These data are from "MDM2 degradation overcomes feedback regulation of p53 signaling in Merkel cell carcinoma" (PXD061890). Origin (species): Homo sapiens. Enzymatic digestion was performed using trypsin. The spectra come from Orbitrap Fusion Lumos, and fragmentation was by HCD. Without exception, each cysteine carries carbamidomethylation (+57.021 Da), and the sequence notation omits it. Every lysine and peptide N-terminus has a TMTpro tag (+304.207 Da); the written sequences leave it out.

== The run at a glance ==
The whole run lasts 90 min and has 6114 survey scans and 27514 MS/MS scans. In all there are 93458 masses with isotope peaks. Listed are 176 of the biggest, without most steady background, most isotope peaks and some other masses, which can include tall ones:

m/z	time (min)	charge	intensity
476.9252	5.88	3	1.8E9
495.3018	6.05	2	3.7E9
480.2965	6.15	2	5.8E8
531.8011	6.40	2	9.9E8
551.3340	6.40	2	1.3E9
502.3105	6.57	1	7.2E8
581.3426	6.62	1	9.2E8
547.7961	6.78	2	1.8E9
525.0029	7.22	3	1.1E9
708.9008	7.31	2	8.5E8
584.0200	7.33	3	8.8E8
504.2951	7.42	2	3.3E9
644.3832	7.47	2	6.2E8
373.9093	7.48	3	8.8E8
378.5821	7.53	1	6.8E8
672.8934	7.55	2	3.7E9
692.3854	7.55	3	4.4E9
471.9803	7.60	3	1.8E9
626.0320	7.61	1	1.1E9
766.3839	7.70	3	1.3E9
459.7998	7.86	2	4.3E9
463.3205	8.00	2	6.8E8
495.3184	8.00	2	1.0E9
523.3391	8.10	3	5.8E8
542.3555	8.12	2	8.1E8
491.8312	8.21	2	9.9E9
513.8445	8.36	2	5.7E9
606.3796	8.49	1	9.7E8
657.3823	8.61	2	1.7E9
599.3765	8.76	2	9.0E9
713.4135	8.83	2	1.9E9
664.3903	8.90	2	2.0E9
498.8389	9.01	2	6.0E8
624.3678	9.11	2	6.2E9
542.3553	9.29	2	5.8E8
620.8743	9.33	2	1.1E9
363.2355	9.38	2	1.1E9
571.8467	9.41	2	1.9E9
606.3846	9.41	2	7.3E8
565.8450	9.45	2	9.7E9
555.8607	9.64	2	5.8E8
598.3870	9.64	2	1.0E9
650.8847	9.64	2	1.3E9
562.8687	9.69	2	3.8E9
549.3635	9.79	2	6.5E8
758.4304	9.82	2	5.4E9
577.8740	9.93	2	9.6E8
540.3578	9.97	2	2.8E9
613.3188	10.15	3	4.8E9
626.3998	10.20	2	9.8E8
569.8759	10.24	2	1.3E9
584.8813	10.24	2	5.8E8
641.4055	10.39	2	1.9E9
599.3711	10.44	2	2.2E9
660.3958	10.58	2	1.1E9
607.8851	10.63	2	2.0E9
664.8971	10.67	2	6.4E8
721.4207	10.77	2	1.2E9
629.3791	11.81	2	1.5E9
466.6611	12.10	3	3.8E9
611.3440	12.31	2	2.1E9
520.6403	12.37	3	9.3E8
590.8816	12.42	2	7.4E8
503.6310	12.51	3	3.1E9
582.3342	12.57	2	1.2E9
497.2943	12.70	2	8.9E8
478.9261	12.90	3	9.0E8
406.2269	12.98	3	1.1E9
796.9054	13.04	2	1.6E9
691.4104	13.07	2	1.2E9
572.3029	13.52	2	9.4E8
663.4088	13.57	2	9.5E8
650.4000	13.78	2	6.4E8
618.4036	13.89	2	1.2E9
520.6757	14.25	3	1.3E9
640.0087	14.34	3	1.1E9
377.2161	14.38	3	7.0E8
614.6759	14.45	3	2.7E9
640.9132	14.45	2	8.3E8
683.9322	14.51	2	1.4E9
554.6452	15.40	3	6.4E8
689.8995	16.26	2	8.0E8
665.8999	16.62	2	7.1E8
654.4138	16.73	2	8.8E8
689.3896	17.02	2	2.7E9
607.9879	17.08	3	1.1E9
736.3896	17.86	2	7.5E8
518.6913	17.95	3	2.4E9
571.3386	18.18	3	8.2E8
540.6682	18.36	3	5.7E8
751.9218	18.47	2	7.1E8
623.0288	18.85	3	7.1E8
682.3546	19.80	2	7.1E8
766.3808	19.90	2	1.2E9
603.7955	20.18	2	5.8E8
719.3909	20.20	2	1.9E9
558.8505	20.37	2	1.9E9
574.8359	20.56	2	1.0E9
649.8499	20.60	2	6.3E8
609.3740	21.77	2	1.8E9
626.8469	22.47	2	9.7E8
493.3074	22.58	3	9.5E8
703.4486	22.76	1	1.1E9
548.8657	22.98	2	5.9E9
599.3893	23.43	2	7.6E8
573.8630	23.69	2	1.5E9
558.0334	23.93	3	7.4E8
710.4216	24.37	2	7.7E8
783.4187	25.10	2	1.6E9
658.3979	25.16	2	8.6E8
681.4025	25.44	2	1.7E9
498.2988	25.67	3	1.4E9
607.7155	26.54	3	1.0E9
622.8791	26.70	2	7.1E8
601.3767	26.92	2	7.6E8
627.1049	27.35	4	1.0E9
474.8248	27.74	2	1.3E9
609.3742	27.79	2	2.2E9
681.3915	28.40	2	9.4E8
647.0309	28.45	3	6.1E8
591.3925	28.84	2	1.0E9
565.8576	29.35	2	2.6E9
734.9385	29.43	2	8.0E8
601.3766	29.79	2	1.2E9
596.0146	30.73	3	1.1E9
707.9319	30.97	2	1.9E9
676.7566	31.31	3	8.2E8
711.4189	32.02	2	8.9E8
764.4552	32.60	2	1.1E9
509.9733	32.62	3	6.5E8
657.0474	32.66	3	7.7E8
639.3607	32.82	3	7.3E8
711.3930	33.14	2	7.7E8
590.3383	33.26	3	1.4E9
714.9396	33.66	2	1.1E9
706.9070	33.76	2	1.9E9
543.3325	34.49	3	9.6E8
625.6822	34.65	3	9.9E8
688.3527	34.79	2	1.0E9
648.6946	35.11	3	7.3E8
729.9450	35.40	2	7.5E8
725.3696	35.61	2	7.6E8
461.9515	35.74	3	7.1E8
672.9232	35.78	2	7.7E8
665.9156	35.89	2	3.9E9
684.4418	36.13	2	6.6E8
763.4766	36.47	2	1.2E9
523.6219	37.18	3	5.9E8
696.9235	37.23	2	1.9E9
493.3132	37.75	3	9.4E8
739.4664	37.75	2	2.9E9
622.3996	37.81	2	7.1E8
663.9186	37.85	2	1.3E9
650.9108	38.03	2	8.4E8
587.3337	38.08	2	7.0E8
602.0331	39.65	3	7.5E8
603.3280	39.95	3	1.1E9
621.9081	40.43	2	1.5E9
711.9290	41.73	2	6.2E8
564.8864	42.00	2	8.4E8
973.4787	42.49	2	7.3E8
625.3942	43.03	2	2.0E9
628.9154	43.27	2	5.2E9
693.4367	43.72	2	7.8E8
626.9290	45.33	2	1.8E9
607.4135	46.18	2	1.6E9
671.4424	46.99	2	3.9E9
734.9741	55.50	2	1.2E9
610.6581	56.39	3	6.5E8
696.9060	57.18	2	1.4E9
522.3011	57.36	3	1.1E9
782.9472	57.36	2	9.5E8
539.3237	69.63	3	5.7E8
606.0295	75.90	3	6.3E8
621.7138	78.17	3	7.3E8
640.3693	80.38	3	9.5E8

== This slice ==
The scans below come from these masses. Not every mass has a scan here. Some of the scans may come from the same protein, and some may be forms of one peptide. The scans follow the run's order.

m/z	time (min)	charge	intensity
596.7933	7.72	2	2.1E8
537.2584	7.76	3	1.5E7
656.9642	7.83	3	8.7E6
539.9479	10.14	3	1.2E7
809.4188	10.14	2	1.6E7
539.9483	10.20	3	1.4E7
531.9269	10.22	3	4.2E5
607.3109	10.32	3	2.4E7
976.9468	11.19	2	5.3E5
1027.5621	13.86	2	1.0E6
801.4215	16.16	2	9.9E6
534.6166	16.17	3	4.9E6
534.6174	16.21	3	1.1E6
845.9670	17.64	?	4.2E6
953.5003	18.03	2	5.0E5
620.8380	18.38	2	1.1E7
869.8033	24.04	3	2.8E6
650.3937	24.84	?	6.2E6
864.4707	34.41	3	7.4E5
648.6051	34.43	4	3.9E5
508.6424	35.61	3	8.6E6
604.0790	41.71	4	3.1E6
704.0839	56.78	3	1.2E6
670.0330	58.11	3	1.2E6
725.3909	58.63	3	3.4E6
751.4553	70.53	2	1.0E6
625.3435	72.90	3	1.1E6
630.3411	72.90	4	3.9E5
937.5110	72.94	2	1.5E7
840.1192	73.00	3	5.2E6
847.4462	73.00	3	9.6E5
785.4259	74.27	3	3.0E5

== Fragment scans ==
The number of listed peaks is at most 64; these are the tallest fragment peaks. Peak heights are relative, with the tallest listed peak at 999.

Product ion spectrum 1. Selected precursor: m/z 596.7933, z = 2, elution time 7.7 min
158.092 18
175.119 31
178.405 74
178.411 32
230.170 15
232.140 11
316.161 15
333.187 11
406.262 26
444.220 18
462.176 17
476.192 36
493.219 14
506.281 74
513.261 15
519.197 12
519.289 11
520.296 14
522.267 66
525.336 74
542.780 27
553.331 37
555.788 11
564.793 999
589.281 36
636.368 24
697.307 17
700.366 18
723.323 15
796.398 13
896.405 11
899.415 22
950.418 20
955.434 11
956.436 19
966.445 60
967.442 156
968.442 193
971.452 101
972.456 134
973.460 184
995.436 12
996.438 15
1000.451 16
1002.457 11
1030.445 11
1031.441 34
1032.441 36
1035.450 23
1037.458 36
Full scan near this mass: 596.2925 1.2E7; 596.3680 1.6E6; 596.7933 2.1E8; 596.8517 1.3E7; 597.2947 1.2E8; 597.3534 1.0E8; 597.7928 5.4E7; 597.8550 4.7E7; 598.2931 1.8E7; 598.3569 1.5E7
Ranked matches:
* TFM(ox)CTGR (probable)
Protein: Delta(24)-sterol reductase (DHCR24, Q15392)
Fragment matches: precursor-CH4SO++ = 564.793 | a2+ = 525.336 | b2+ = 553.331 | y4-NH3+ = 476.192 | y1+ = 175.119 | b1+ = 406.262 | b3-CH4SO+ = 636.368 | b3+ = 700.366 | y1-NH3+ = 158.092 | b6-H2O+ = 1000.451 | y3-NH3+ = 316.161 | y6-CH4SO+ = 723.323 | y4+ = 493.219 | b4-CH4SO+ = 796.398 | y3+ = 333.187 | y2+ = 232.140

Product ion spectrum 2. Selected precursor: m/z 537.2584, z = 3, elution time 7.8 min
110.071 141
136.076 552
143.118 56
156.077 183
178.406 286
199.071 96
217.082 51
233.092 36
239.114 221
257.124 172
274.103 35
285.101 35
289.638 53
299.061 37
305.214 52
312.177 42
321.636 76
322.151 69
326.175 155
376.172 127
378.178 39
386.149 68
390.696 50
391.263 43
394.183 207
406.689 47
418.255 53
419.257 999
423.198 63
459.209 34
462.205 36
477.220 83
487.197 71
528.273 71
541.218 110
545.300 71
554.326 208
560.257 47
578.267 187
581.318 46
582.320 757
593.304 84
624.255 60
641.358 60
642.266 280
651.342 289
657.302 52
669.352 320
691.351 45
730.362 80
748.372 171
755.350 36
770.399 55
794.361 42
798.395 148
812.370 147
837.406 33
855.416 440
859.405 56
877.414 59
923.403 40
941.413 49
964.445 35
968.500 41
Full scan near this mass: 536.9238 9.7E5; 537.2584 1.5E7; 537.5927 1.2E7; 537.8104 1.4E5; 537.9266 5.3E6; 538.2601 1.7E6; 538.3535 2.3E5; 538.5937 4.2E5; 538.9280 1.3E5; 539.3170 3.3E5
Ranked matches:
* NYSEGLTM(ox)HTH (confident)
Protein: Protein transport protein Sec31A (SEC31A, O94979)
Fragment matches: b1+ = 419.257 | b2+ = 582.320 | imm. Y = 136.076 | b5+ = 855.416 | b3+ = 669.352 | b3-H2O+ = 651.342 | y5+ = 642.266 | y2-H2O+ = 239.114 | a2+ = 554.326 | y3+ = 394.183 | y5-CH4SO+ = 578.267 | y1+ = 156.077 | y2+ = 257.124 | y7-CH4SO+ = 748.372 | b4+ = 798.395 | y7+ = 812.370 | imm. H = 110.071 | y3-H2O+ = 376.172 | y4+ = 541.218 | SE-H2O internal = 199.071 | y4-CH4SO+ = 477.220 | y5++ = 321.636 | TM(ox)HT internal = 487.197 | TM(ox)H internal = 386.149 | a3+ = 641.358 | y5-H2O+ = 624.255 | y8-CH4SO+ = 877.414 | a4+ = 770.399 | y5-CH4SO++ = 289.638 | cleaved tag = 305.214 | SE internal = 217.082 | y8+ = 941.413 | y7++ = 406.689 | y6-CH4SO+ = 691.351 | a1+ = 391.263 | y7-H2O+ = 794.361 | b6+ = 968.500 | y8-H2O+ = 923.403 | y6++ = 378.178 | y6+ = 755.350 | y8-H2O++ = 462.205 | y9-CH4SO+ = 964.445 | M(ox)H internal = 285.101 | SEG internal = 274.103 | b5-H2O+ = 837.406

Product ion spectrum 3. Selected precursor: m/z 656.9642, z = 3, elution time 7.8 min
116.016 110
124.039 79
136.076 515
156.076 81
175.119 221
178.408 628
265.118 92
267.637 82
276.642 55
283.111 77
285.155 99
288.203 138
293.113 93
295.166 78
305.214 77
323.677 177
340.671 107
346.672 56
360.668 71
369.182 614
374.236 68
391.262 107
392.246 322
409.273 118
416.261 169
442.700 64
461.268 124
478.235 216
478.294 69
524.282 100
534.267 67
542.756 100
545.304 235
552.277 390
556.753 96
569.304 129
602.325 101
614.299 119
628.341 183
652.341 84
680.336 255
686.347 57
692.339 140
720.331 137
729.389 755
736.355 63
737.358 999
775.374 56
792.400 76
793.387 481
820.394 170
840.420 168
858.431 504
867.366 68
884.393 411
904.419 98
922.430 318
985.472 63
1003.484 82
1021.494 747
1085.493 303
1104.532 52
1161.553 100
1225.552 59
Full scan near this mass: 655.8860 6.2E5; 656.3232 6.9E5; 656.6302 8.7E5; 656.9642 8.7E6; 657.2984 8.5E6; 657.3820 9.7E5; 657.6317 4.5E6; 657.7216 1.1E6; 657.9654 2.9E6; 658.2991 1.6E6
Ranked matches:
* SCQGM(ox)YETM(ox)EQLR (confident)
Protein: TBC1 domain family member 10B (TBC1D10B, Q4KMP7)
Fragment matches: b4+ = 737.358 | y6-CH4SO+ = 729.389 | y8-CH4SO+ = 1021.494 | imm. Y = 136.076 | y7-CH4SO+ = 858.431 | y6+ = 793.387 | b5+ = 884.393 | b2+ = 552.277 | b1+ = 392.246 | y7+ = 922.430 | y8+ = 1085.493 | b3+ = 680.336 | y4+ = 545.304 | y1+ = 175.119 | y5-CH4SO+ = 628.341 | b5-CH4SO+ = 820.394 | y3+ = 416.261 | y5+ = 692.339 | y2+ = 288.203 | b4-NH3+ = 720.331 | a2+ = 524.282 | y7-H2O+ = 904.419 | YE internal = 293.113 | YE-CO internal = 265.118 | a3+ = 652.341 | cleaved tag = 305.214 | b5-NH3+ = 867.366 | b2-H2O+ = 534.267 | y10-CH4SO+ = 1225.552 | y5++ = 346.672 | y6-H2O+ = 775.374

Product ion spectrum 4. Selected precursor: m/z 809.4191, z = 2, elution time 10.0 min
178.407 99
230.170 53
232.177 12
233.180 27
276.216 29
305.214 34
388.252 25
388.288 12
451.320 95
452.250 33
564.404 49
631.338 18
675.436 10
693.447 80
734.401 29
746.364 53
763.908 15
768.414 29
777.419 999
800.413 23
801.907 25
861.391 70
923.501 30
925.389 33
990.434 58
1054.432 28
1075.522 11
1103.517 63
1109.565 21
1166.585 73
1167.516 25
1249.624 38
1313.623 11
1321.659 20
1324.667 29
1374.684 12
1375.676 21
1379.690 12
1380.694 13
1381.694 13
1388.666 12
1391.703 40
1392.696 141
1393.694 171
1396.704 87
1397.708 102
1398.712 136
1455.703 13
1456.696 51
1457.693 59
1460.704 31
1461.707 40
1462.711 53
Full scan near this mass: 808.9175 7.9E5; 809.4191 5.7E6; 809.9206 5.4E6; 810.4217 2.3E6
Ranked matches:
* M(ox)GGEDDELK (confident)
Protein: Nuclear inhibitor of protein phosphatase 1 (PPP1R8, Q12972)
Fragment matches: precursor-CH4SO++ = 777.419 | y1+ = 451.320 | y3+ = 693.447 | y8+ = 1166.585 | b6-CH4SO+ = 861.391 | b8-CH4SO+ = 1103.517 | b7-CH4SO+ = 990.434 | b5-CH4SO+ = 746.364 | y2+ = 564.404 | cleaved tag = 305.214 | b6+ = 925.389 | b1+ = 452.250 | y5+ = 923.501 | b7+ = 1054.432 | b8+ = 1167.516 | precursor-H2O++ = 800.413 | y7+ = 1109.565 | b4-CH4SO+ = 631.338 | y3-H2O+ = 675.436

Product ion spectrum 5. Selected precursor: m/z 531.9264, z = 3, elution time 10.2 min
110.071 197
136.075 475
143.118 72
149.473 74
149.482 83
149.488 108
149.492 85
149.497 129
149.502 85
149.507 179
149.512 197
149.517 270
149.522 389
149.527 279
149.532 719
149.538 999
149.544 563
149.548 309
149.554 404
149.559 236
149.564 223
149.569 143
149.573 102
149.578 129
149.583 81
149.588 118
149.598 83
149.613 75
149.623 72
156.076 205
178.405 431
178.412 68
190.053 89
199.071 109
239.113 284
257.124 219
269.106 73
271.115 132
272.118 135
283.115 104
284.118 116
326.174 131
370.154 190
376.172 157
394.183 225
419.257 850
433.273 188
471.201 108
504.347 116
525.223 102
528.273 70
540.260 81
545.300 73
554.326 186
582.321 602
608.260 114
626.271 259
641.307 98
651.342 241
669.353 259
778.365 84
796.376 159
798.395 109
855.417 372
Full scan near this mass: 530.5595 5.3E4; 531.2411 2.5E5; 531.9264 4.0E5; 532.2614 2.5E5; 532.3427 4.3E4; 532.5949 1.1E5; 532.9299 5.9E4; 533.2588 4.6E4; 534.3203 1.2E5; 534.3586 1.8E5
Against scan 2, the neutral mass is about 16.00 Da lighter. Recurring here: that scan's b1+, b2+, b3+, b4+, b5+, y1+, y2+ and y3+. Moved by the same mass: scan 2's y4+ to 525.223, y5+ to 626.271, y7+ to 796.376.
Ranked matches:
* NYSEGLTMHTH (confident)
Protein: Protein transport protein Sec31A (SEC31A, O94979)
Fragment matches: b1+ = 419.257 | b2+ = 582.321 | imm. Y = 136.075 | b5+ = 855.417 | y2-H2O+ = 239.113 | y5+ = 626.271 | b3+ = 669.353 | b3-H2O+ = 651.342 | y3+ = 394.183 | y2+ = 257.124 | y1+ = 156.076 | imm. H = 110.071 | TMH internal = 370.154 | a2+ = 554.326 | y7+ = 796.376 | y3-H2O+ = 376.172 | y5-H2O+ = 608.260 | b4+ = 798.395 | TMHT internal = 471.201 | y4+ = 525.223 | y7-H2O+ = 778.365

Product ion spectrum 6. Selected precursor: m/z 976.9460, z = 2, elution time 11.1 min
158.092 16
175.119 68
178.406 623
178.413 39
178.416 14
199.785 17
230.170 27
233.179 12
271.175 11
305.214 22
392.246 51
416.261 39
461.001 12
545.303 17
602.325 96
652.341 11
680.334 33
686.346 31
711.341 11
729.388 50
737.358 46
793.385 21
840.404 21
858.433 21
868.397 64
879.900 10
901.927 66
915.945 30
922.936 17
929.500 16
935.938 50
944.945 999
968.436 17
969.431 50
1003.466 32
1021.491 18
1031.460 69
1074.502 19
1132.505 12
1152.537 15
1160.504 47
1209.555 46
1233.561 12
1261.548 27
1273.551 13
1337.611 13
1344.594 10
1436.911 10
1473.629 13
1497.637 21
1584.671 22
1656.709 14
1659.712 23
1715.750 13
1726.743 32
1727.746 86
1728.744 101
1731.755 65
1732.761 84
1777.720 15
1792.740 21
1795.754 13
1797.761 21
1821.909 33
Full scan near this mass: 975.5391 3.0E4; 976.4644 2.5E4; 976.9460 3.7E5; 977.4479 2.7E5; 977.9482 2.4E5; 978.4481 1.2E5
Relative to scan 3, this peptide measures about 15.99 Da lighter. Shared peaks include that scan's b1+, b3+, b4+, y1+, y3+, y4+ and y6+. Moved by the same mass: scan 3's b5+ to 868.397.
Ranked matches:
* SCQGMYETM(ox)EQLR (confident)
Protein: TBC1 domain family member 10B (TBC1D10B, Q4KMP7)
Fragment matches: precursor-CH4SO++ = 944.945 | b6+ = 1031.460 | y1+ = 175.119 | b5+ = 868.397 | b1+ = 392.246 | y6-CH4SO+ = 729.388 | b7+ = 1160.504 | y10-CH4SO+ = 1209.555 | b4+ = 737.358 | y3+ = 416.261 | b3+ = 680.334 | a6+ = 1003.466 | b8+ = 1261.548 | cleaved tag = 305.214 | a5+ = 840.404 | y7-CH4SO+ = 858.433 | y6+ = 793.385 | y12-CH4SO+ = 1497.637 | y8-CH4SO+ = 1021.491 | precursor-NH3++ = 968.436 | y4+ = 545.303 | y1-NH3+ = 158.092 | y9-CH4SO+ = 1152.537 | y10+ = 1273.551 | y11-CH4SO+ = 1337.611 | b10-CH4SO+ = 1473.629 | a8+ = 1233.561 | a7+ = 1132.505 | y2-NH3+ = 271.175 | a3+ = 652.341 | b9-CH4SO+ = 1344.594

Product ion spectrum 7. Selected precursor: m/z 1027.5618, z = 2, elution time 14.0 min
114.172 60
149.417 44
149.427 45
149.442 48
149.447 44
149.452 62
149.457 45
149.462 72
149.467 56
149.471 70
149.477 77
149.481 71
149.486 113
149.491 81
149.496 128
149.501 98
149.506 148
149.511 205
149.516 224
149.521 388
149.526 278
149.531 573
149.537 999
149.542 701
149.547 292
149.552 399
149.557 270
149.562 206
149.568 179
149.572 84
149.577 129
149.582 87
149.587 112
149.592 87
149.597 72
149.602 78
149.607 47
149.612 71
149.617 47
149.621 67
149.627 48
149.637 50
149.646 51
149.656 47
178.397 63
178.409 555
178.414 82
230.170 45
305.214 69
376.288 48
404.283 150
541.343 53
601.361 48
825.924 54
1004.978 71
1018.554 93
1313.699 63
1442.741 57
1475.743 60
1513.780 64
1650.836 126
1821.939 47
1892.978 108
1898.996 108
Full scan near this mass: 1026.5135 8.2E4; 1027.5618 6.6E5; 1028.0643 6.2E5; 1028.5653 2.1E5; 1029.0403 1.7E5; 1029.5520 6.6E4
Ranked matches:
* VHAENGELVAEGAK with a sodium ion in place of a proton (+21.982 Da); the site is not settled (possible)
Protein: Dihydropyrimidinase-related protein 5 (DPYSL5, Q9BPU6), if the peptide is right
Fragment matches: b1+ = 404.283 | y13+ = 1650.836 | precursor-H2O++ = 1018.554 | cleaved tag = 305.214 | y12+ = 1513.780 | y10+ = 1313.699 | b11+ = 1475.743 | y11+ = 1442.741 | y13++ = 825.924 | b2+ = 541.343 | a1+ = 376.288

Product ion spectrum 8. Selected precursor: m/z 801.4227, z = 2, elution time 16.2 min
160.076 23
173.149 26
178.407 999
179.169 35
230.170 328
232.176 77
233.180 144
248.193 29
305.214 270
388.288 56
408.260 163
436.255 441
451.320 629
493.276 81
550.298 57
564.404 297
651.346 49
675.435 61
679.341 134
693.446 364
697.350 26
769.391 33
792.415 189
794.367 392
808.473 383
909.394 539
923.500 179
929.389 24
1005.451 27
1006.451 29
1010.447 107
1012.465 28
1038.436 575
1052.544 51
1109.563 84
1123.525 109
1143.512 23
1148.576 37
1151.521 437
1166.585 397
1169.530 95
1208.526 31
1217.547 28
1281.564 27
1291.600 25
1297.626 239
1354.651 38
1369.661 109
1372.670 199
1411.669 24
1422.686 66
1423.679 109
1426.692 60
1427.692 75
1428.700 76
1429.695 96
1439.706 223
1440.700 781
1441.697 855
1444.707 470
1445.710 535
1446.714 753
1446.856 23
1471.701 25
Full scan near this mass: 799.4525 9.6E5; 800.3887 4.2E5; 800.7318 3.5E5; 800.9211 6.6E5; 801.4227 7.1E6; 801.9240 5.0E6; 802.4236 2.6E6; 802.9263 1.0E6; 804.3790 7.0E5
Relative to scan 4, the neutral mass is about 15.99 Da lighter. Shared peaks include scan 4's y1+, y2+, y3+, y5+, y7+ and y8+. Moved by the same mass: scan 4's b1+ to 436.255, b6+ to 909.394, b7+ to 1038.436, b8+ to 1151.521.
Ranked matches:
* MGGEDDELK (confident)
Protein: Nuclear inhibitor of protein phosphatase 1 (PPP1R8, Q12972)
Fragment matches: y1+ = 451.320 | b7+ = 1038.436 | b6+ = 909.394 | b1+ = 436.255 | b8+ = 1151.521 | y8+ = 1166.585 | b5+ = 794.367 | y4+ = 808.473 | y3+ = 693.446 | y2+ = 564.404 | cleaved tag = 305.214 | precursor-H2O++ = 792.415 | y5+ = 923.500 | a1+ = 408.260 | b4+ = 679.341 | a8+ = 1123.525 | a7+ = 1010.447 | y7+ = 1109.563 | b2+ = 493.276 | y3-H2O+ = 675.435 | b3+ = 550.298 | y6+ = 1052.544 | a4+ = 651.346 | y8-H2O+ = 1148.576

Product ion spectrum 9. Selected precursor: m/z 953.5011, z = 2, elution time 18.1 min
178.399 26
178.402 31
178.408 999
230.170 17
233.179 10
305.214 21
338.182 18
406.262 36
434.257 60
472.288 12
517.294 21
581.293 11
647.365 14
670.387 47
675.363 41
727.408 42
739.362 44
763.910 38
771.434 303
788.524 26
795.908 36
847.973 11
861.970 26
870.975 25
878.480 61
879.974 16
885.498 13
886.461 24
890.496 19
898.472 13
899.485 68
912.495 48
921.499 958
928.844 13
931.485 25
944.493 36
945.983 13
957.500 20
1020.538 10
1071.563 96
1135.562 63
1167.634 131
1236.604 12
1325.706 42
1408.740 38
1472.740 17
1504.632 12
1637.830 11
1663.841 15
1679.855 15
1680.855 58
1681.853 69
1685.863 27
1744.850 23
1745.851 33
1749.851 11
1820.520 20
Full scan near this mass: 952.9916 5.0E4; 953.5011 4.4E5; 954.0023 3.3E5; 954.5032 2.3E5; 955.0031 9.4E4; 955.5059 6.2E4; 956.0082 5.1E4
Ranked matches:
* EM(ox)GTPLADTPTRPVT (confident)
Protein: Dihydropyrimidinase-related protein 5 (DPYSL5, Q9BPU6)
Fragment matches: precursor-CH4SO++ = 921.499 | y7+ = 771.434 | y11+ = 1167.634 | b8-CH4SO+ = 1071.563 | b8+ = 1135.562 | b1+ = 434.257 | y6+ = 670.387 | b4+ = 739.362 | y13+ = 1325.706 | b4-CH4SO+ = 675.363 | y14-CH4SO+ = 1408.740 | precursor-H2O++ = 944.493 | b12++ = 795.908 | a1+ = 406.262 | b6-H2O+ = 931.485 | y8+ = 886.461 | cleaved tag = 305.214 | b2-CH4SO+ = 517.294 | y9+ = 957.500 | y14+ = 1472.740 | b6-CH4SO+ = 885.498 | b9+ = 1236.604 | y4+ = 472.288 | b2+ = 581.293 | b7+ = 1020.538

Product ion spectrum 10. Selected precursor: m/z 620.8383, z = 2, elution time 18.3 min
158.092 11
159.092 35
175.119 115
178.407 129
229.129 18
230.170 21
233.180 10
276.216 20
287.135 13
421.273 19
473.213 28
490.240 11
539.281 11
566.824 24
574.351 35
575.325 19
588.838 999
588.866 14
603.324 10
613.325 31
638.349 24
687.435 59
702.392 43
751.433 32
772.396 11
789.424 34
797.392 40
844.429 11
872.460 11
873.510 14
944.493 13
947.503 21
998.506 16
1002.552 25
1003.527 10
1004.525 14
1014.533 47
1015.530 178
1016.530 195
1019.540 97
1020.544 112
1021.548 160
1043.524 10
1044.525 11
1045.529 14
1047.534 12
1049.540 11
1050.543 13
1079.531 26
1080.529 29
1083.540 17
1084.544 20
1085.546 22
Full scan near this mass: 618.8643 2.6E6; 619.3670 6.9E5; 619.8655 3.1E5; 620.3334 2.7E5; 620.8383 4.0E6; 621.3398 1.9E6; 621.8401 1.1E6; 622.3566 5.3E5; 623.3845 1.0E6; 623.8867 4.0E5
Ranked matches:
* M(ox)SVIWER (probable)
Protein: Dihydropyrimidinase-related protein 5 (DPYSL5, Q9BPU6)
Fragment matches: precursor-CH4SO++ = 588.838 | y1+ = 175.119 | b4-CH4SO+ = 687.435 | y5+ = 702.392 | b3-CH4SO+ = 574.351 | imm. W = 159.092 | y6+ = 789.424 | b4+ = 751.433 | y3-NH3+ = 473.213 | b6-CH4SO+ = 1002.552 | b3+ = 638.349 | b5-CH4SO+ = 873.510 | y2-NH3+ = 287.135 | b2+ = 539.281 | y6-NH3+ = 772.396 | y1-NH3+ = 158.092 | y3+ = 490.240 | y4+ = 603.324

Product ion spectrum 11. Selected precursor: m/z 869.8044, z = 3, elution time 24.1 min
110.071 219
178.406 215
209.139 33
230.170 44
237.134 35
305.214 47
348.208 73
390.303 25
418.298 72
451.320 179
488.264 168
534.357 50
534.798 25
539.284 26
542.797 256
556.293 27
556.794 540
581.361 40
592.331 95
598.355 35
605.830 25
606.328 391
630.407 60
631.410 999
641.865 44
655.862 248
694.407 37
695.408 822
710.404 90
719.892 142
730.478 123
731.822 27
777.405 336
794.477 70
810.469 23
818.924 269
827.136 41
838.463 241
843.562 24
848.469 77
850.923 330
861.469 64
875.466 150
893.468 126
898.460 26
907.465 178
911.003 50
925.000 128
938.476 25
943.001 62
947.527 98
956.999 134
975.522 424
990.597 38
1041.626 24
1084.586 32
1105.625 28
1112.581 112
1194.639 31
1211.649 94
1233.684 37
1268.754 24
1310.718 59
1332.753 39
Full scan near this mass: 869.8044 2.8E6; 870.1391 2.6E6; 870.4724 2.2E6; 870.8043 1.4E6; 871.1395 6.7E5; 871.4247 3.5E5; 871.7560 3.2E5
Ranked matches:
* LYEQHHVVQDM(ox)LVPM(ox)K (confident)
Protein: Delta(24)-sterol reductase (DHCR24, Q15392)
Fragment matches: y3-CH4SO+ = 631.410 | y3+ = 695.408 | b6++ = 556.794 | b5+ = 975.522 | b7++ = 606.328 | b10++ = 777.405 | b11++ = 850.923 | b8++ = 655.862 | b4+ = 838.463 | imm. H = 110.071 | y1+ = 451.320 | b12++ = 907.465 | b5++ = 488.264 | b9++ = 719.892 | b13++ = 956.999 | y4-CH4SO+ = 730.478 | b6+ = 1112.581 | a5+ = 947.527 | b7+ = 1211.649 | b3+ = 710.404 | precursor-CH4SO+++ = 848.469 | y3++ = 348.208 | b1+ = 418.298 | y4+ = 794.477 | b8+ = 1310.718 | y2-CH4SO+ = 534.357 | cleaved tag = 305.214 | b2+ = 581.361 | y9-CH4SO+ = 1332.753 | y6-CH4SO+ = 990.597 | y8-CH4SO+ = 1233.684 | HV internal = 237.134 | y2+ = 598.355 | HV-CO internal = 209.139 | a6+ = 1084.586 | y7-CH4SO+ = 1105.625 | b12-H2O++ = 898.460 | a1+ = 390.303 | y5-CH4SO+ = 843.562 | a4+ = 810.469

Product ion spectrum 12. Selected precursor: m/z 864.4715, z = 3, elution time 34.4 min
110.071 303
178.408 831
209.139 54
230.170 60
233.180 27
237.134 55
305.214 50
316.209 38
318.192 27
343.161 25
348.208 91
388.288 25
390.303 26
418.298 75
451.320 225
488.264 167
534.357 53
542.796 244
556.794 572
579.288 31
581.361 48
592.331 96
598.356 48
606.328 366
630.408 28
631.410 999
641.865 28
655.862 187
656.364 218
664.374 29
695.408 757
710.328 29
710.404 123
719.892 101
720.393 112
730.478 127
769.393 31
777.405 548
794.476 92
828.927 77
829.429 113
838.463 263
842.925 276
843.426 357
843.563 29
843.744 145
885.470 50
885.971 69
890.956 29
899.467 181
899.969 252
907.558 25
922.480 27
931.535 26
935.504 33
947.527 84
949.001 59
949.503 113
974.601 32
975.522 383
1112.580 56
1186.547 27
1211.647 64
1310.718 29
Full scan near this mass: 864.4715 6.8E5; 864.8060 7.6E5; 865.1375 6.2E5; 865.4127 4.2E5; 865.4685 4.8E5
Relative to scan 11, this peptide measures about 16.00 Da lighter. Recurring here: scan 11's b8++, b9++, b10++, y1+, y2+, y3+, y3++ and y4+. Shifted by that mass, divided by the ion's charge: that scan's b11++ to 842.925, b12++ to 899.467, b13++ to 949.001.
Ranked matches:
* LYEQHHVVQDMLVPM(ox)K (confident)
Protein: Delta(24)-sterol reductase (DHCR24, Q15392)
Fragment matches: y3-CH4SO+ = 631.410 | y3+ = 695.408 | b6++ = 556.794 | b10++ = 777.405 | b5+ = 975.522 | b7++ = 606.328 | b11++ isotope = 843.426 | imm. H = 110.071 | b11++ = 842.925 | b4+ = 838.463 | b12++ isotope = 899.969 | y1+ = 451.320 | b8++ isotope = 656.364 | b8++ = 655.862 | b12++ = 899.467 | b5++ = 488.264 | y4-CH4SO+ = 730.478 | b3+ = 710.404 | b13++ isotope = 949.503 | b9++ isotope = 720.393 | b9++ = 719.892 | y4+ = 794.476 | y3++ = 348.208 | a5+ = 947.527 | b1+ = 418.298 | b7+ = 1211.647 | b13++ = 949.001 | b6+ = 1112.580 | HV internal = 237.134 | HV-CO internal = 209.139 | y2-CH4SO+ = 534.357 | cleaved tag = 305.214 | b2+ = 581.361 | y2+ = 598.356 | y3-CH4SO++ = 316.209 | y6-CH4SO+ = 974.601 | b8+ = 1310.718 | b12-NH3++ = 890.956 | y5-CH4SO+ = 843.563 | a1+ = 390.303 | y5+ = 907.558 | VQD internal = 343.161

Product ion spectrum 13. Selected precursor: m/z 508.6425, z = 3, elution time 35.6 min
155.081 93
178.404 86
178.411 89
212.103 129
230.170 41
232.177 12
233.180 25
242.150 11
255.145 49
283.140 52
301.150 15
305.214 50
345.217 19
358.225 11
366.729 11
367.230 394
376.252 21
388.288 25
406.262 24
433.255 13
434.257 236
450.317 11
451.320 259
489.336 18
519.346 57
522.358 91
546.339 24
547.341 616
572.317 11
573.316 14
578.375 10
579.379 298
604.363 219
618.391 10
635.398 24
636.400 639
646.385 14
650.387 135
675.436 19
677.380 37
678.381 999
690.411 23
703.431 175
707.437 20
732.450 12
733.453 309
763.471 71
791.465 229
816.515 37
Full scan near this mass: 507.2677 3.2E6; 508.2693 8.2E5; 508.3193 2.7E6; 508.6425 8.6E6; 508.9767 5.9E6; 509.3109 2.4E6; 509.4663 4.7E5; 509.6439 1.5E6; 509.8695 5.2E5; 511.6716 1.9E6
Ranked matches:
* ELMIPGGAK (confident)
Protein: Dihydropyrimidinase-related protein 5 (DPYSL5, Q9BPU6)
Fragment matches: b3+ = 678.381 | y4+ = 636.400 | b2+ = 547.341 | y5++ = 367.230 | y5+ = 733.453 | y3+ = 579.379 | y1+ = 451.320 | b1+ = 434.257 | b4+ = 791.465 | a3+ = 650.387 | PGG internal = 212.103 | PG internal = 155.081 | y2+ = 522.358 | a4+ = 763.471 | a2+ = 519.346 | PGGA internal = 283.140 | cleaved tag = 305.214 | a1+ = 406.262 | y4-H2O+ = 618.391

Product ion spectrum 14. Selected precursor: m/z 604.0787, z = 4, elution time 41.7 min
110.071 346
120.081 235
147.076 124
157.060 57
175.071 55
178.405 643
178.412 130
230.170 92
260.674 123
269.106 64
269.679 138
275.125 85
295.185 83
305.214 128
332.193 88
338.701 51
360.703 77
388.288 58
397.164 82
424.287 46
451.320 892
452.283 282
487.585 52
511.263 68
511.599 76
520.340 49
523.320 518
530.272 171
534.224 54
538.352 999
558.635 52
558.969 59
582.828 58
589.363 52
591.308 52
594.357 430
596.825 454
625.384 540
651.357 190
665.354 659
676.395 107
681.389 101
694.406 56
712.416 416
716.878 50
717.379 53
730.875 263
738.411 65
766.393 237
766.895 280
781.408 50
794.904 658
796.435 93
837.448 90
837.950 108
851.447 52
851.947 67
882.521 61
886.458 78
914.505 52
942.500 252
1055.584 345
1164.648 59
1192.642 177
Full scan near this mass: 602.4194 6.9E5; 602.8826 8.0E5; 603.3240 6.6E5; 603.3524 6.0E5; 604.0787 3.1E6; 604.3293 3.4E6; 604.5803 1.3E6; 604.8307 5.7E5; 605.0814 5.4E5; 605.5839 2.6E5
Ranked matches:
* FAASGGFLHHMAGLSSSK (confident)
Protein: Polymerase delta-interacting protein 3 (POLDIP3, Q9BY77)
Fragment matches: y2+ = 538.352 | y1+ = 451.320 | b10++ = 665.354 | b13++ = 794.904 | y3+ = 625.384 | b2+ = 523.320 | b9++ = 596.825 | b3+ = 594.357 | y4+ = 712.416 | imm. H = 110.071 | b8+ = 1055.584 | b1+ = 452.283 | b12++ isotope = 766.895 | b11++ = 730.875 | b7+ = 942.500 | b12++ = 766.393 | imm. F = 120.081 | b9+ = 1192.642 | b13+++ = 530.272 | y2++ = 269.679 | cleaved tag = 305.214 | SS-CO internal = 147.076 | y2-H2O++ = 260.674 | b4+ = 681.389 | HH internal = 275.125 | HMAG internal = 397.164 | b12+++ isotope = 511.599 | b12+++ = 511.263 | b14++ isotope = 851.947 | b5+ = 738.411 | HM internal = 269.106 | y6+ = 882.521 | a9+ = 1164.648 | SS-H2O internal = 157.060 | y4-H2O+ = 694.406 | SS internal = 175.071 | b11+++ = 487.585 | b14++ = 851.447 | a7+ = 914.505 | y2-H2O+ = 520.340 | a1+ = 424.287

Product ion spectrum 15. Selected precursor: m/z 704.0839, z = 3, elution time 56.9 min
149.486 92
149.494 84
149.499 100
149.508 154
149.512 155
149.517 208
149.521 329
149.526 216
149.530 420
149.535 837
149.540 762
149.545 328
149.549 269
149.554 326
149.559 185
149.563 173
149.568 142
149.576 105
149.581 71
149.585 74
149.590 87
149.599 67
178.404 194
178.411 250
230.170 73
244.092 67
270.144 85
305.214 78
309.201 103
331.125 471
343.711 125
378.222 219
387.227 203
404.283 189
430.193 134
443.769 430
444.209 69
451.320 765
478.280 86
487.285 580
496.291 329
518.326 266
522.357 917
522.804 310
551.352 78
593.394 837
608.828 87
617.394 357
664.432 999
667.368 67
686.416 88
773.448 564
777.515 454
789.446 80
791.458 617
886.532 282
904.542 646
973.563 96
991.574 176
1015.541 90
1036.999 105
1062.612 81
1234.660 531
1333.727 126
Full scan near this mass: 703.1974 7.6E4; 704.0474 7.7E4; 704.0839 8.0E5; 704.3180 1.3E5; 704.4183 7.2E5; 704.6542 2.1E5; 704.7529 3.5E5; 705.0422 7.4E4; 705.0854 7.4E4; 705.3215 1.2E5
Ranked matches:
* VNVSSISAGDVIAAAK (confident)
Protein: Dihydropyrimidinase-related protein 5 (DPYSL5, Q9BPU6)
Fragment matches: y4+ = 664.432 | y2+ = 522.357 | y3+ = 593.394 | y1+ = 451.320 | b6+ = 904.542 | b5+ = 791.458 | b5-H2O+ = 773.448 | b10+ = 1234.660 | SAGD internal = 331.125 | y5+ = 777.515 | b3+ = 617.394 | b6-H2O+ = 886.532 | b2+ = 518.326 | b1+ = 404.283 | b7+ = 991.574 | b11+ = 1333.727 | b7-H2O+ = 973.563 | b4-H2O+ = 686.416 | b8+ = 1062.612 | cleaved tag = 305.214 | AGD internal = 244.092

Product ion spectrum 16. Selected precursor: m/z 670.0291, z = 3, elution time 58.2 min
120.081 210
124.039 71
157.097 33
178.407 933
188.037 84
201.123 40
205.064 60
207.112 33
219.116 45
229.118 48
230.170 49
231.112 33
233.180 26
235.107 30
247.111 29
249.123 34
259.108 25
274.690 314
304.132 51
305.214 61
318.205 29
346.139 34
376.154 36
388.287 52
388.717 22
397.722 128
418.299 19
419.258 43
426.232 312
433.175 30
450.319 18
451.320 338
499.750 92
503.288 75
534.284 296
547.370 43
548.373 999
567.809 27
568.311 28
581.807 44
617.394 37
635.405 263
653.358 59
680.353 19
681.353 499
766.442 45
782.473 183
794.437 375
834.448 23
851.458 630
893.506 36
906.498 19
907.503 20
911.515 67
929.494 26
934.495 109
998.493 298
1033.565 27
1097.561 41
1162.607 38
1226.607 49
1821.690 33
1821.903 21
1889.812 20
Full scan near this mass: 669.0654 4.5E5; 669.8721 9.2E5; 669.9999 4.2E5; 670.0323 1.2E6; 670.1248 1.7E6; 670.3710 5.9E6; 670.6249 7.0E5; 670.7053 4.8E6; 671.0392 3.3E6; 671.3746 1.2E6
Ranked matches:
* NDFLGM(ox)VEFSPK (confident)
Protein: Isoform 3 of RasGAP-activating-like protein 1 (RASAL1, O95294-3) (or a close relative)
Fragment matches: y2+ = 548.373 | b5+ = 851.458 | b3+ = 681.353 | b4+ = 794.437 | y1+ = 451.320 | y2++ = 274.690 | b6+ = 998.493 | b2+ = 534.284 | y3+ = 635.405 | imm. F = 120.081 | y4+ = 782.473 | b6-CH4SO+ = 934.495 | y5+ = 911.515 | cleaved tag = 305.214 | GM(ox) internal = 205.064 | a3+ = 653.358 | GM(ox)V internal = 304.132 | b8+ = 1226.607 | VE internal = 229.118 | a4+ = 766.442 | M(ox)V-CO internal = 219.116 | b1+ = 419.258 | b7+ = 1097.561 | VE-CO internal = 201.123 | b8-CH4SO+ = 1162.607 | y3-H2O+ = 617.394 | y5-H2O+ = 893.506 | M(ox)VE internal = 376.154 | FS-CO internal = 207.112 | GM(ox)VE internal = 433.175 | FS internal = 235.107 | M(ox)V internal = 247.111 | y3++ = 318.205 | b7-CH4SO+ = 1033.565

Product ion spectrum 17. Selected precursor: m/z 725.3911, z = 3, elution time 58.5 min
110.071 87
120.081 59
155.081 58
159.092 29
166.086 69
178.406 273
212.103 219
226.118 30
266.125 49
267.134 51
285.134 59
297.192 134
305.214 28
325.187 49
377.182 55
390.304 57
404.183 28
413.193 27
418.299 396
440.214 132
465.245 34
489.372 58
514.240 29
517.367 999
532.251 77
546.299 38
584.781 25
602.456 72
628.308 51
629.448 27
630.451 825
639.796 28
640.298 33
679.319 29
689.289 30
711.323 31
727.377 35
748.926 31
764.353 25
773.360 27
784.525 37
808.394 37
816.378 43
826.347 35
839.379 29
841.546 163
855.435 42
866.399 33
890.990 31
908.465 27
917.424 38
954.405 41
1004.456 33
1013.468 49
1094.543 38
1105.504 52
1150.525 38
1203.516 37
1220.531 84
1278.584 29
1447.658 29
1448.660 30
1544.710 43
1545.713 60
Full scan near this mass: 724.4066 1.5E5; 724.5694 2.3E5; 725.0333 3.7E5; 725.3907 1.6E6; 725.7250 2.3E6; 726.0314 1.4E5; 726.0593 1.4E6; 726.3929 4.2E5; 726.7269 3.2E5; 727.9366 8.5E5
Ranked matches:
* LVIPGGIDTSTHFHQTF (confident)
Protein: Dihydropyrimidinase-related protein 5 (DPYSL5, Q9BPU6)
Fragment matches: b2+ = 517.367 | b3+ = 630.451 | b1+ = 418.299 | PGG internal = 212.103 | b6+ = 841.546 | PGGID internal = 440.214 | imm. H = 110.071 | y10+ = 1220.531 | y4+ = 532.251 | a3+ = 602.456 | y1+ = 166.086 | y14+ isotope = 1545.713 | imm. F = 120.081 | HF internal = 285.134 | PG internal = 155.081 | a2+ = 489.372 | a1+ = 390.304 | y3-H2O+ = 377.182 | y9+ = 1105.504 | y2+ = 267.134 | HQ internal = 266.125 | IPGG internal = 325.187 | y6+ = 816.378 | y14+ = 1544.710 | y7+ = 917.424 | y10-NH3+ = 1203.516 | b5+ = 784.525 | y8+ = 1004.456 | y13+ isotope = 1448.660 | y4-H2O+ = 514.240 | y13+ = 1447.658 | y5+ = 679.319 | cleaved tag = 305.214 | FHQ internal = 413.193 | y14-NH3++ = 764.353

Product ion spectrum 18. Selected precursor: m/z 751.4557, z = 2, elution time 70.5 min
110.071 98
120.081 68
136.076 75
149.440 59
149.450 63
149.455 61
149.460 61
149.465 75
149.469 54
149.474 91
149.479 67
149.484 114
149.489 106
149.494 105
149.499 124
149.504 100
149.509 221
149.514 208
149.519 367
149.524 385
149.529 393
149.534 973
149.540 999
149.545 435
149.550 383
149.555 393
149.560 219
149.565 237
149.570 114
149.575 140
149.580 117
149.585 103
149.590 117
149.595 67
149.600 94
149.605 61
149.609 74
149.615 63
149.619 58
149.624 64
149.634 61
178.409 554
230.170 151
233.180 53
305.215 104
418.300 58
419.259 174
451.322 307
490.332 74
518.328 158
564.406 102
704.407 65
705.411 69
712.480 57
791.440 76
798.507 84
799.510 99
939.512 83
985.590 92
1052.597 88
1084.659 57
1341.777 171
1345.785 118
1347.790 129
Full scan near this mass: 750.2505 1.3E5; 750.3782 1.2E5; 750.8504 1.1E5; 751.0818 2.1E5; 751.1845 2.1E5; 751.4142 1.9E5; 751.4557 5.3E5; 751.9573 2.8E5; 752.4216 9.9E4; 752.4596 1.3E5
Ranked matches:
* NVWSFLK (probable)
Protein: Protein transport protein Sec31A (SEC31A, O94979)
Fragment matches: y1+ = 451.322 | b1+ = 419.259 | b2+ = 518.328 | cleaved tag = 305.215 | y2+ = 564.406 | y4+ = 798.507 | b4+ = 791.440 | a2+ = 490.332 | imm. F = 120.081 | b3+ = 704.407

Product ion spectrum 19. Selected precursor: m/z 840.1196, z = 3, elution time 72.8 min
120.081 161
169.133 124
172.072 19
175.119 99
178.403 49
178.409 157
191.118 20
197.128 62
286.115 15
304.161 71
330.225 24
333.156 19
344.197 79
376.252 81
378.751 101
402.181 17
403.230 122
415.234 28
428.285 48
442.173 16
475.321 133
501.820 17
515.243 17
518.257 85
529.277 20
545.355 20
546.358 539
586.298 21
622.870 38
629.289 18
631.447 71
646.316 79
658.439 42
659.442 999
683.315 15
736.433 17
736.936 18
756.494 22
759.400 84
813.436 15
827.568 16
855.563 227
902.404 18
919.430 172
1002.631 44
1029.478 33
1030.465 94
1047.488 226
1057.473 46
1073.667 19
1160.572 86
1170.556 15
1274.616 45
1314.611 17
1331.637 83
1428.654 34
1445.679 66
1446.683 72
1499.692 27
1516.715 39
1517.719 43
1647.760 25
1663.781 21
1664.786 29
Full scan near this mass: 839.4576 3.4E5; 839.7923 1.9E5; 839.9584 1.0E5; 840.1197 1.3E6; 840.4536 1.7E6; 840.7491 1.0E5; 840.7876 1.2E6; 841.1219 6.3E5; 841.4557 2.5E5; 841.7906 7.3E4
Ranked matches:
* AVAIPVFANGNIQCLQDVER (confident)
Protein: tRNA-dihydrouridine(16/17) synthase [NAD(P)(+)]-like (DUS1L, Q6P1R4)
Fragment matches: b4+ = 659.442 | b3+ = 546.358 | b6+ = 855.563 | y8+ = 1047.488 | y7+ = 919.430 | imm. F = 120.081 | b2+ = 475.321 | PV-CO internal = 169.133 | y3+ = 403.230 | y1+ = 175.119 | y8-NH3+ = 1030.465 | y9+ = 1160.572 | y4+ = 518.257 | y6+ = 759.400 | y11+ = 1331.637 | b1+ = 376.252 | y5+ = 646.316 | PVF internal = 344.197 | y12+ isotope = 1446.683 | a4+ = 631.447 | y2+ = 304.161 | y12+ = 1445.679 | PV internal = 197.128 | y10+ = 1274.616 | b7+ = 1002.631 | y13+ isotope = 1517.719 | y13+ = 1516.715 | y12-NH3+ = 1428.654 | y8-H2O+ = 1029.478 | y14+ isotope = 1664.786 | PVFA internal = 415.234 | y13-NH3+ = 1499.692 | b5+ = 756.494 | PVFANG internal = 586.298 | y14+ = 1663.781 | PVFAN internal = 529.277 | NG internal = 172.072 | FAN internal = 333.156 | b8+ = 1073.667 | y5-NH3+ = 629.289 | y7-NH3+ = 902.404 | IQC internal = 402.181 | y11-NH3+ = 1314.611 | y8-H2O++ = 515.243 | a6+ = 827.568 | NGN internal = 286.115

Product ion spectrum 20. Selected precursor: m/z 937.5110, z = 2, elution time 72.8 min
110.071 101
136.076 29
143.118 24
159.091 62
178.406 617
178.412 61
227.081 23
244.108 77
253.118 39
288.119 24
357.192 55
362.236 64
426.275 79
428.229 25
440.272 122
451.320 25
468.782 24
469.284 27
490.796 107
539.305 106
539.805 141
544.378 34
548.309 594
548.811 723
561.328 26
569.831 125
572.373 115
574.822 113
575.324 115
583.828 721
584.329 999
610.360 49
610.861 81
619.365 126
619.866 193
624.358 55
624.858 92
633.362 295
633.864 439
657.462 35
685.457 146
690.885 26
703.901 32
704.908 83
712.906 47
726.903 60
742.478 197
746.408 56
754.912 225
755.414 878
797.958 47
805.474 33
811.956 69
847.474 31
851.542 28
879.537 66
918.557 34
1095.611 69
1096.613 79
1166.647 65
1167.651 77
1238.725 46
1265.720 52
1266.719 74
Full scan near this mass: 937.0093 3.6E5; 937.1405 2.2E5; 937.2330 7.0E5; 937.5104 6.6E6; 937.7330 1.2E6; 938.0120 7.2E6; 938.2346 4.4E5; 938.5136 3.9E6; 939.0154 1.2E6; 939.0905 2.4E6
Ranked matches:
* GPLLGHTDAVWGLAY (confident)
Protein: Striatin (STRN, O43815)
Fragment matches: b9++ isotope = 584.329 | b8++ isotope = 548.811 | b9++ = 583.828 | b8++ = 548.309 | b10++ isotope = 633.864 | b10++ = 633.362 | b12++ = 754.912 | b5+ = 742.478 | b4+ = 685.457 | b8-H2O++ isotope = 539.805 | b3+ = 572.373 | b9-H2O++ isotope = 575.324 | b9-H2O++ = 574.822 | b7++ = 490.796 | b8-H2O++ = 539.305 | imm. H = 110.071 | b8+ isotope = 1096.613 | b9+ isotope = 1167.651 | b10+ isotope = 1266.719 | b8+ = 1095.611 | b6+ = 879.537 | b9+ = 1166.647 | b1+ = 362.236 | imm. W = 159.091 | AVW internal = 357.192 | b10-H2O++ = 624.358 | b10+ = 1265.720 | y2+ = 253.118 | a4+ = 657.462 | a3+ = 544.378 | imm. Y = 136.076 | a6+ = 851.542 | WGLA internal = 428.229 | TDA internal = 288.119

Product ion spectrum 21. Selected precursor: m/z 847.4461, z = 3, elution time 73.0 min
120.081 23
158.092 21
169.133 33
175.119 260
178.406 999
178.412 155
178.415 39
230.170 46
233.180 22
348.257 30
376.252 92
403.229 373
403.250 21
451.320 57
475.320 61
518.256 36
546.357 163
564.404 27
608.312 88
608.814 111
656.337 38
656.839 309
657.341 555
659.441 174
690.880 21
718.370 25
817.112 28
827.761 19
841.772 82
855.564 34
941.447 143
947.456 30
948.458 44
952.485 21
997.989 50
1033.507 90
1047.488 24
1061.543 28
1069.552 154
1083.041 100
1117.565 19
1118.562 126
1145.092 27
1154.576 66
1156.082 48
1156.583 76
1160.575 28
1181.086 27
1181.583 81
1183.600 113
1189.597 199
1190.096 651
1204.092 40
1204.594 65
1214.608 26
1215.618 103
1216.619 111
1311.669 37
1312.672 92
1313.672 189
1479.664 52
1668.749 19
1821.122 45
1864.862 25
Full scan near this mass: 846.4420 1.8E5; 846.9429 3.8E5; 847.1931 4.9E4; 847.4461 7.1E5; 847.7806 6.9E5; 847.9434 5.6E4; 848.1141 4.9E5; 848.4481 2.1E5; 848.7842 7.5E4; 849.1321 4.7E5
Ranked matches: no reliable match

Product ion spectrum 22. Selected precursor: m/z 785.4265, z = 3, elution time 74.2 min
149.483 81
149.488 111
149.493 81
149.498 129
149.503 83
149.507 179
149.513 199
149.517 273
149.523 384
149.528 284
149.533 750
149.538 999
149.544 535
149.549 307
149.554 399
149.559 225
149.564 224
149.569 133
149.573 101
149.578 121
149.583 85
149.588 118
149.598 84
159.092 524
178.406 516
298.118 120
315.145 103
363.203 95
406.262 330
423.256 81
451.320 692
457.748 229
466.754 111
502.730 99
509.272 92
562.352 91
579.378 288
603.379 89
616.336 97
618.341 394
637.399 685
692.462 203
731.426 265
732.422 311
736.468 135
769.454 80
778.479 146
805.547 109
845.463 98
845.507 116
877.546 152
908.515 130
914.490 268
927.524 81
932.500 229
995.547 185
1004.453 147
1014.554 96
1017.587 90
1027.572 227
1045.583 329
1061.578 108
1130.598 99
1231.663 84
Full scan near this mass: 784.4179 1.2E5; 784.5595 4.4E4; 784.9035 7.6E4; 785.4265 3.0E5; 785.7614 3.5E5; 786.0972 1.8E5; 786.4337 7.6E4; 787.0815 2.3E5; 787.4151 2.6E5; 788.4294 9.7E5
Ranked matches:
* TPDINSLWQSGDVWK (confident)
Protein: Sterile alpha motif domain-containing protein 9 (SAMD9, Q5K651)
Fragment matches: y1+ = 451.320 | y2+ = 637.399 | imm. W = 159.092 | b3+ = 618.341 | b1+ = 406.262 | b7+ = 1045.583 | b6-H2O+ = 914.490 | b4+ = 731.426 | b6+ = 932.500 | b7-H2O+ = 1027.572 | y6+ = 995.547 | y3+ = 736.468 | y5+ = 908.515 | b5+ = 845.463 | a7+ = 1017.587 | b8+ = 1231.663
Apparently also in the isolation window: QVAELSECIGSALIQK, charge 3, m/z 785.45; its peaks: y2+ = 579.378 | b3+ = 603.379 | y3+ = 692.462 | b4+ = 732.422 | y4+ = 805.547 | b5+ = 845.507 | b7+ = 1061.578

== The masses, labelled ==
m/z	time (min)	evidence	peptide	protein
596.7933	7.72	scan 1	TFM(ox)CTGR	DHCR24
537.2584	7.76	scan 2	NYSEGLTM(ox)HTH	SEC31A
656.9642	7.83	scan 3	SCQGM(ox)YETM(ox)EQLR	TBC1D10B
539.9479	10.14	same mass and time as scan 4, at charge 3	M(ox)GGEDDELK	PPP1R8
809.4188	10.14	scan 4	M(ox)GGEDDELK	PPP1R8
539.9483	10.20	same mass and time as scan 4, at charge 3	M(ox)GGEDDELK	PPP1R8
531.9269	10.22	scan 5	NYSEGLTMHTH	SEC31A
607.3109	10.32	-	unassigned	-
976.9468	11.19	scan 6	SCQGMYETM(ox)EQLR	TBC1D10B
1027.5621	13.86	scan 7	VHAENGELVAEGAK, carrying a sodium ion in place of a proton (+21.982 Da) at an undetermined site (only a guess)	DPYSL5, if the peptide is right
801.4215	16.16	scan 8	MGGEDDELK	PPP1R8
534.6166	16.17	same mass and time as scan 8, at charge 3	MGGEDDELK	PPP1R8
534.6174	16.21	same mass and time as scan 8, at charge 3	MGGEDDELK	PPP1R8
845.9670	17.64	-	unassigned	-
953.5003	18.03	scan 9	EM(ox)GTPLADTPTRPVT	DPYSL5
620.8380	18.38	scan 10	M(ox)SVIWER	DPYSL5
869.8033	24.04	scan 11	LYEQHHVVQDM(ox)LVPM(ox)K	DHCR24
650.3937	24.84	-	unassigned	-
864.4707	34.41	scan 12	LYEQHHVVQDMLVPM(ox)K	DHCR24
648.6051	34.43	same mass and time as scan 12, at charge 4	LYEQHHVVQDMLVPM(ox)K	DHCR24
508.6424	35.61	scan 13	ELMIPGGAK	DPYSL5
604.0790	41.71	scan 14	FAASGGFLHHMAGLSSSK	POLDIP3
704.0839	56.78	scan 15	VNVSSISAGDVIAAAK	DPYSL5
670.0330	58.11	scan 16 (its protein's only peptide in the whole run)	NDFLGM(ox)VEFSPK	RASAL1 (or a close relative) (rests on one peptide)
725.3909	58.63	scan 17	LVIPGGIDTSTHFHQTF	DPYSL5
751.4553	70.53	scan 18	NVWSFLK	SEC31A
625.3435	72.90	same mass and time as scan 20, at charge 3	GPLLGHTDAVWGLAY	STRN
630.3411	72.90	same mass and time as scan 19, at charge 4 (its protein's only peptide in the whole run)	AVAIPVFANGNIQCLQDVER	DUS1L (rests on one peptide)
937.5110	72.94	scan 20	GPLLGHTDAVWGLAY	STRN
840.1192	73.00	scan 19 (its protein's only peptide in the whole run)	AVAIPVFANGNIQCLQDVER	DUS1L (rests on one peptide)
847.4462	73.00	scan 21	unassigned	-
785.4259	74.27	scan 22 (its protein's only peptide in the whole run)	TPDINSLWQSGDVWK	SAMD9 (rests on one peptide)

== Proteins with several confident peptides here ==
- Scans 1, 11 and 12: 2 peptides of Delta(24)-sterol reductase (DHCR24, Q15392). These scans cover residues 88-94 and 377-392 of its 516 residues.
- Scans 2, 5 and 18: 2 peptides of Protein transport protein Sec31A (SEC31A, O94979). These scans cover residues 472-478 and 1181-1191 of its 1220 residues.
- Scans 9, 10, 13, 15 and 17: 5 peptides of Dihydropyrimidinase-related protein 5 (DPYSL5, Q9BPU6). These scans cover residues 41-49, 57-73, 246-261, 355-361 and 506-520 of its 564 residues. Scan 7 may belong here too.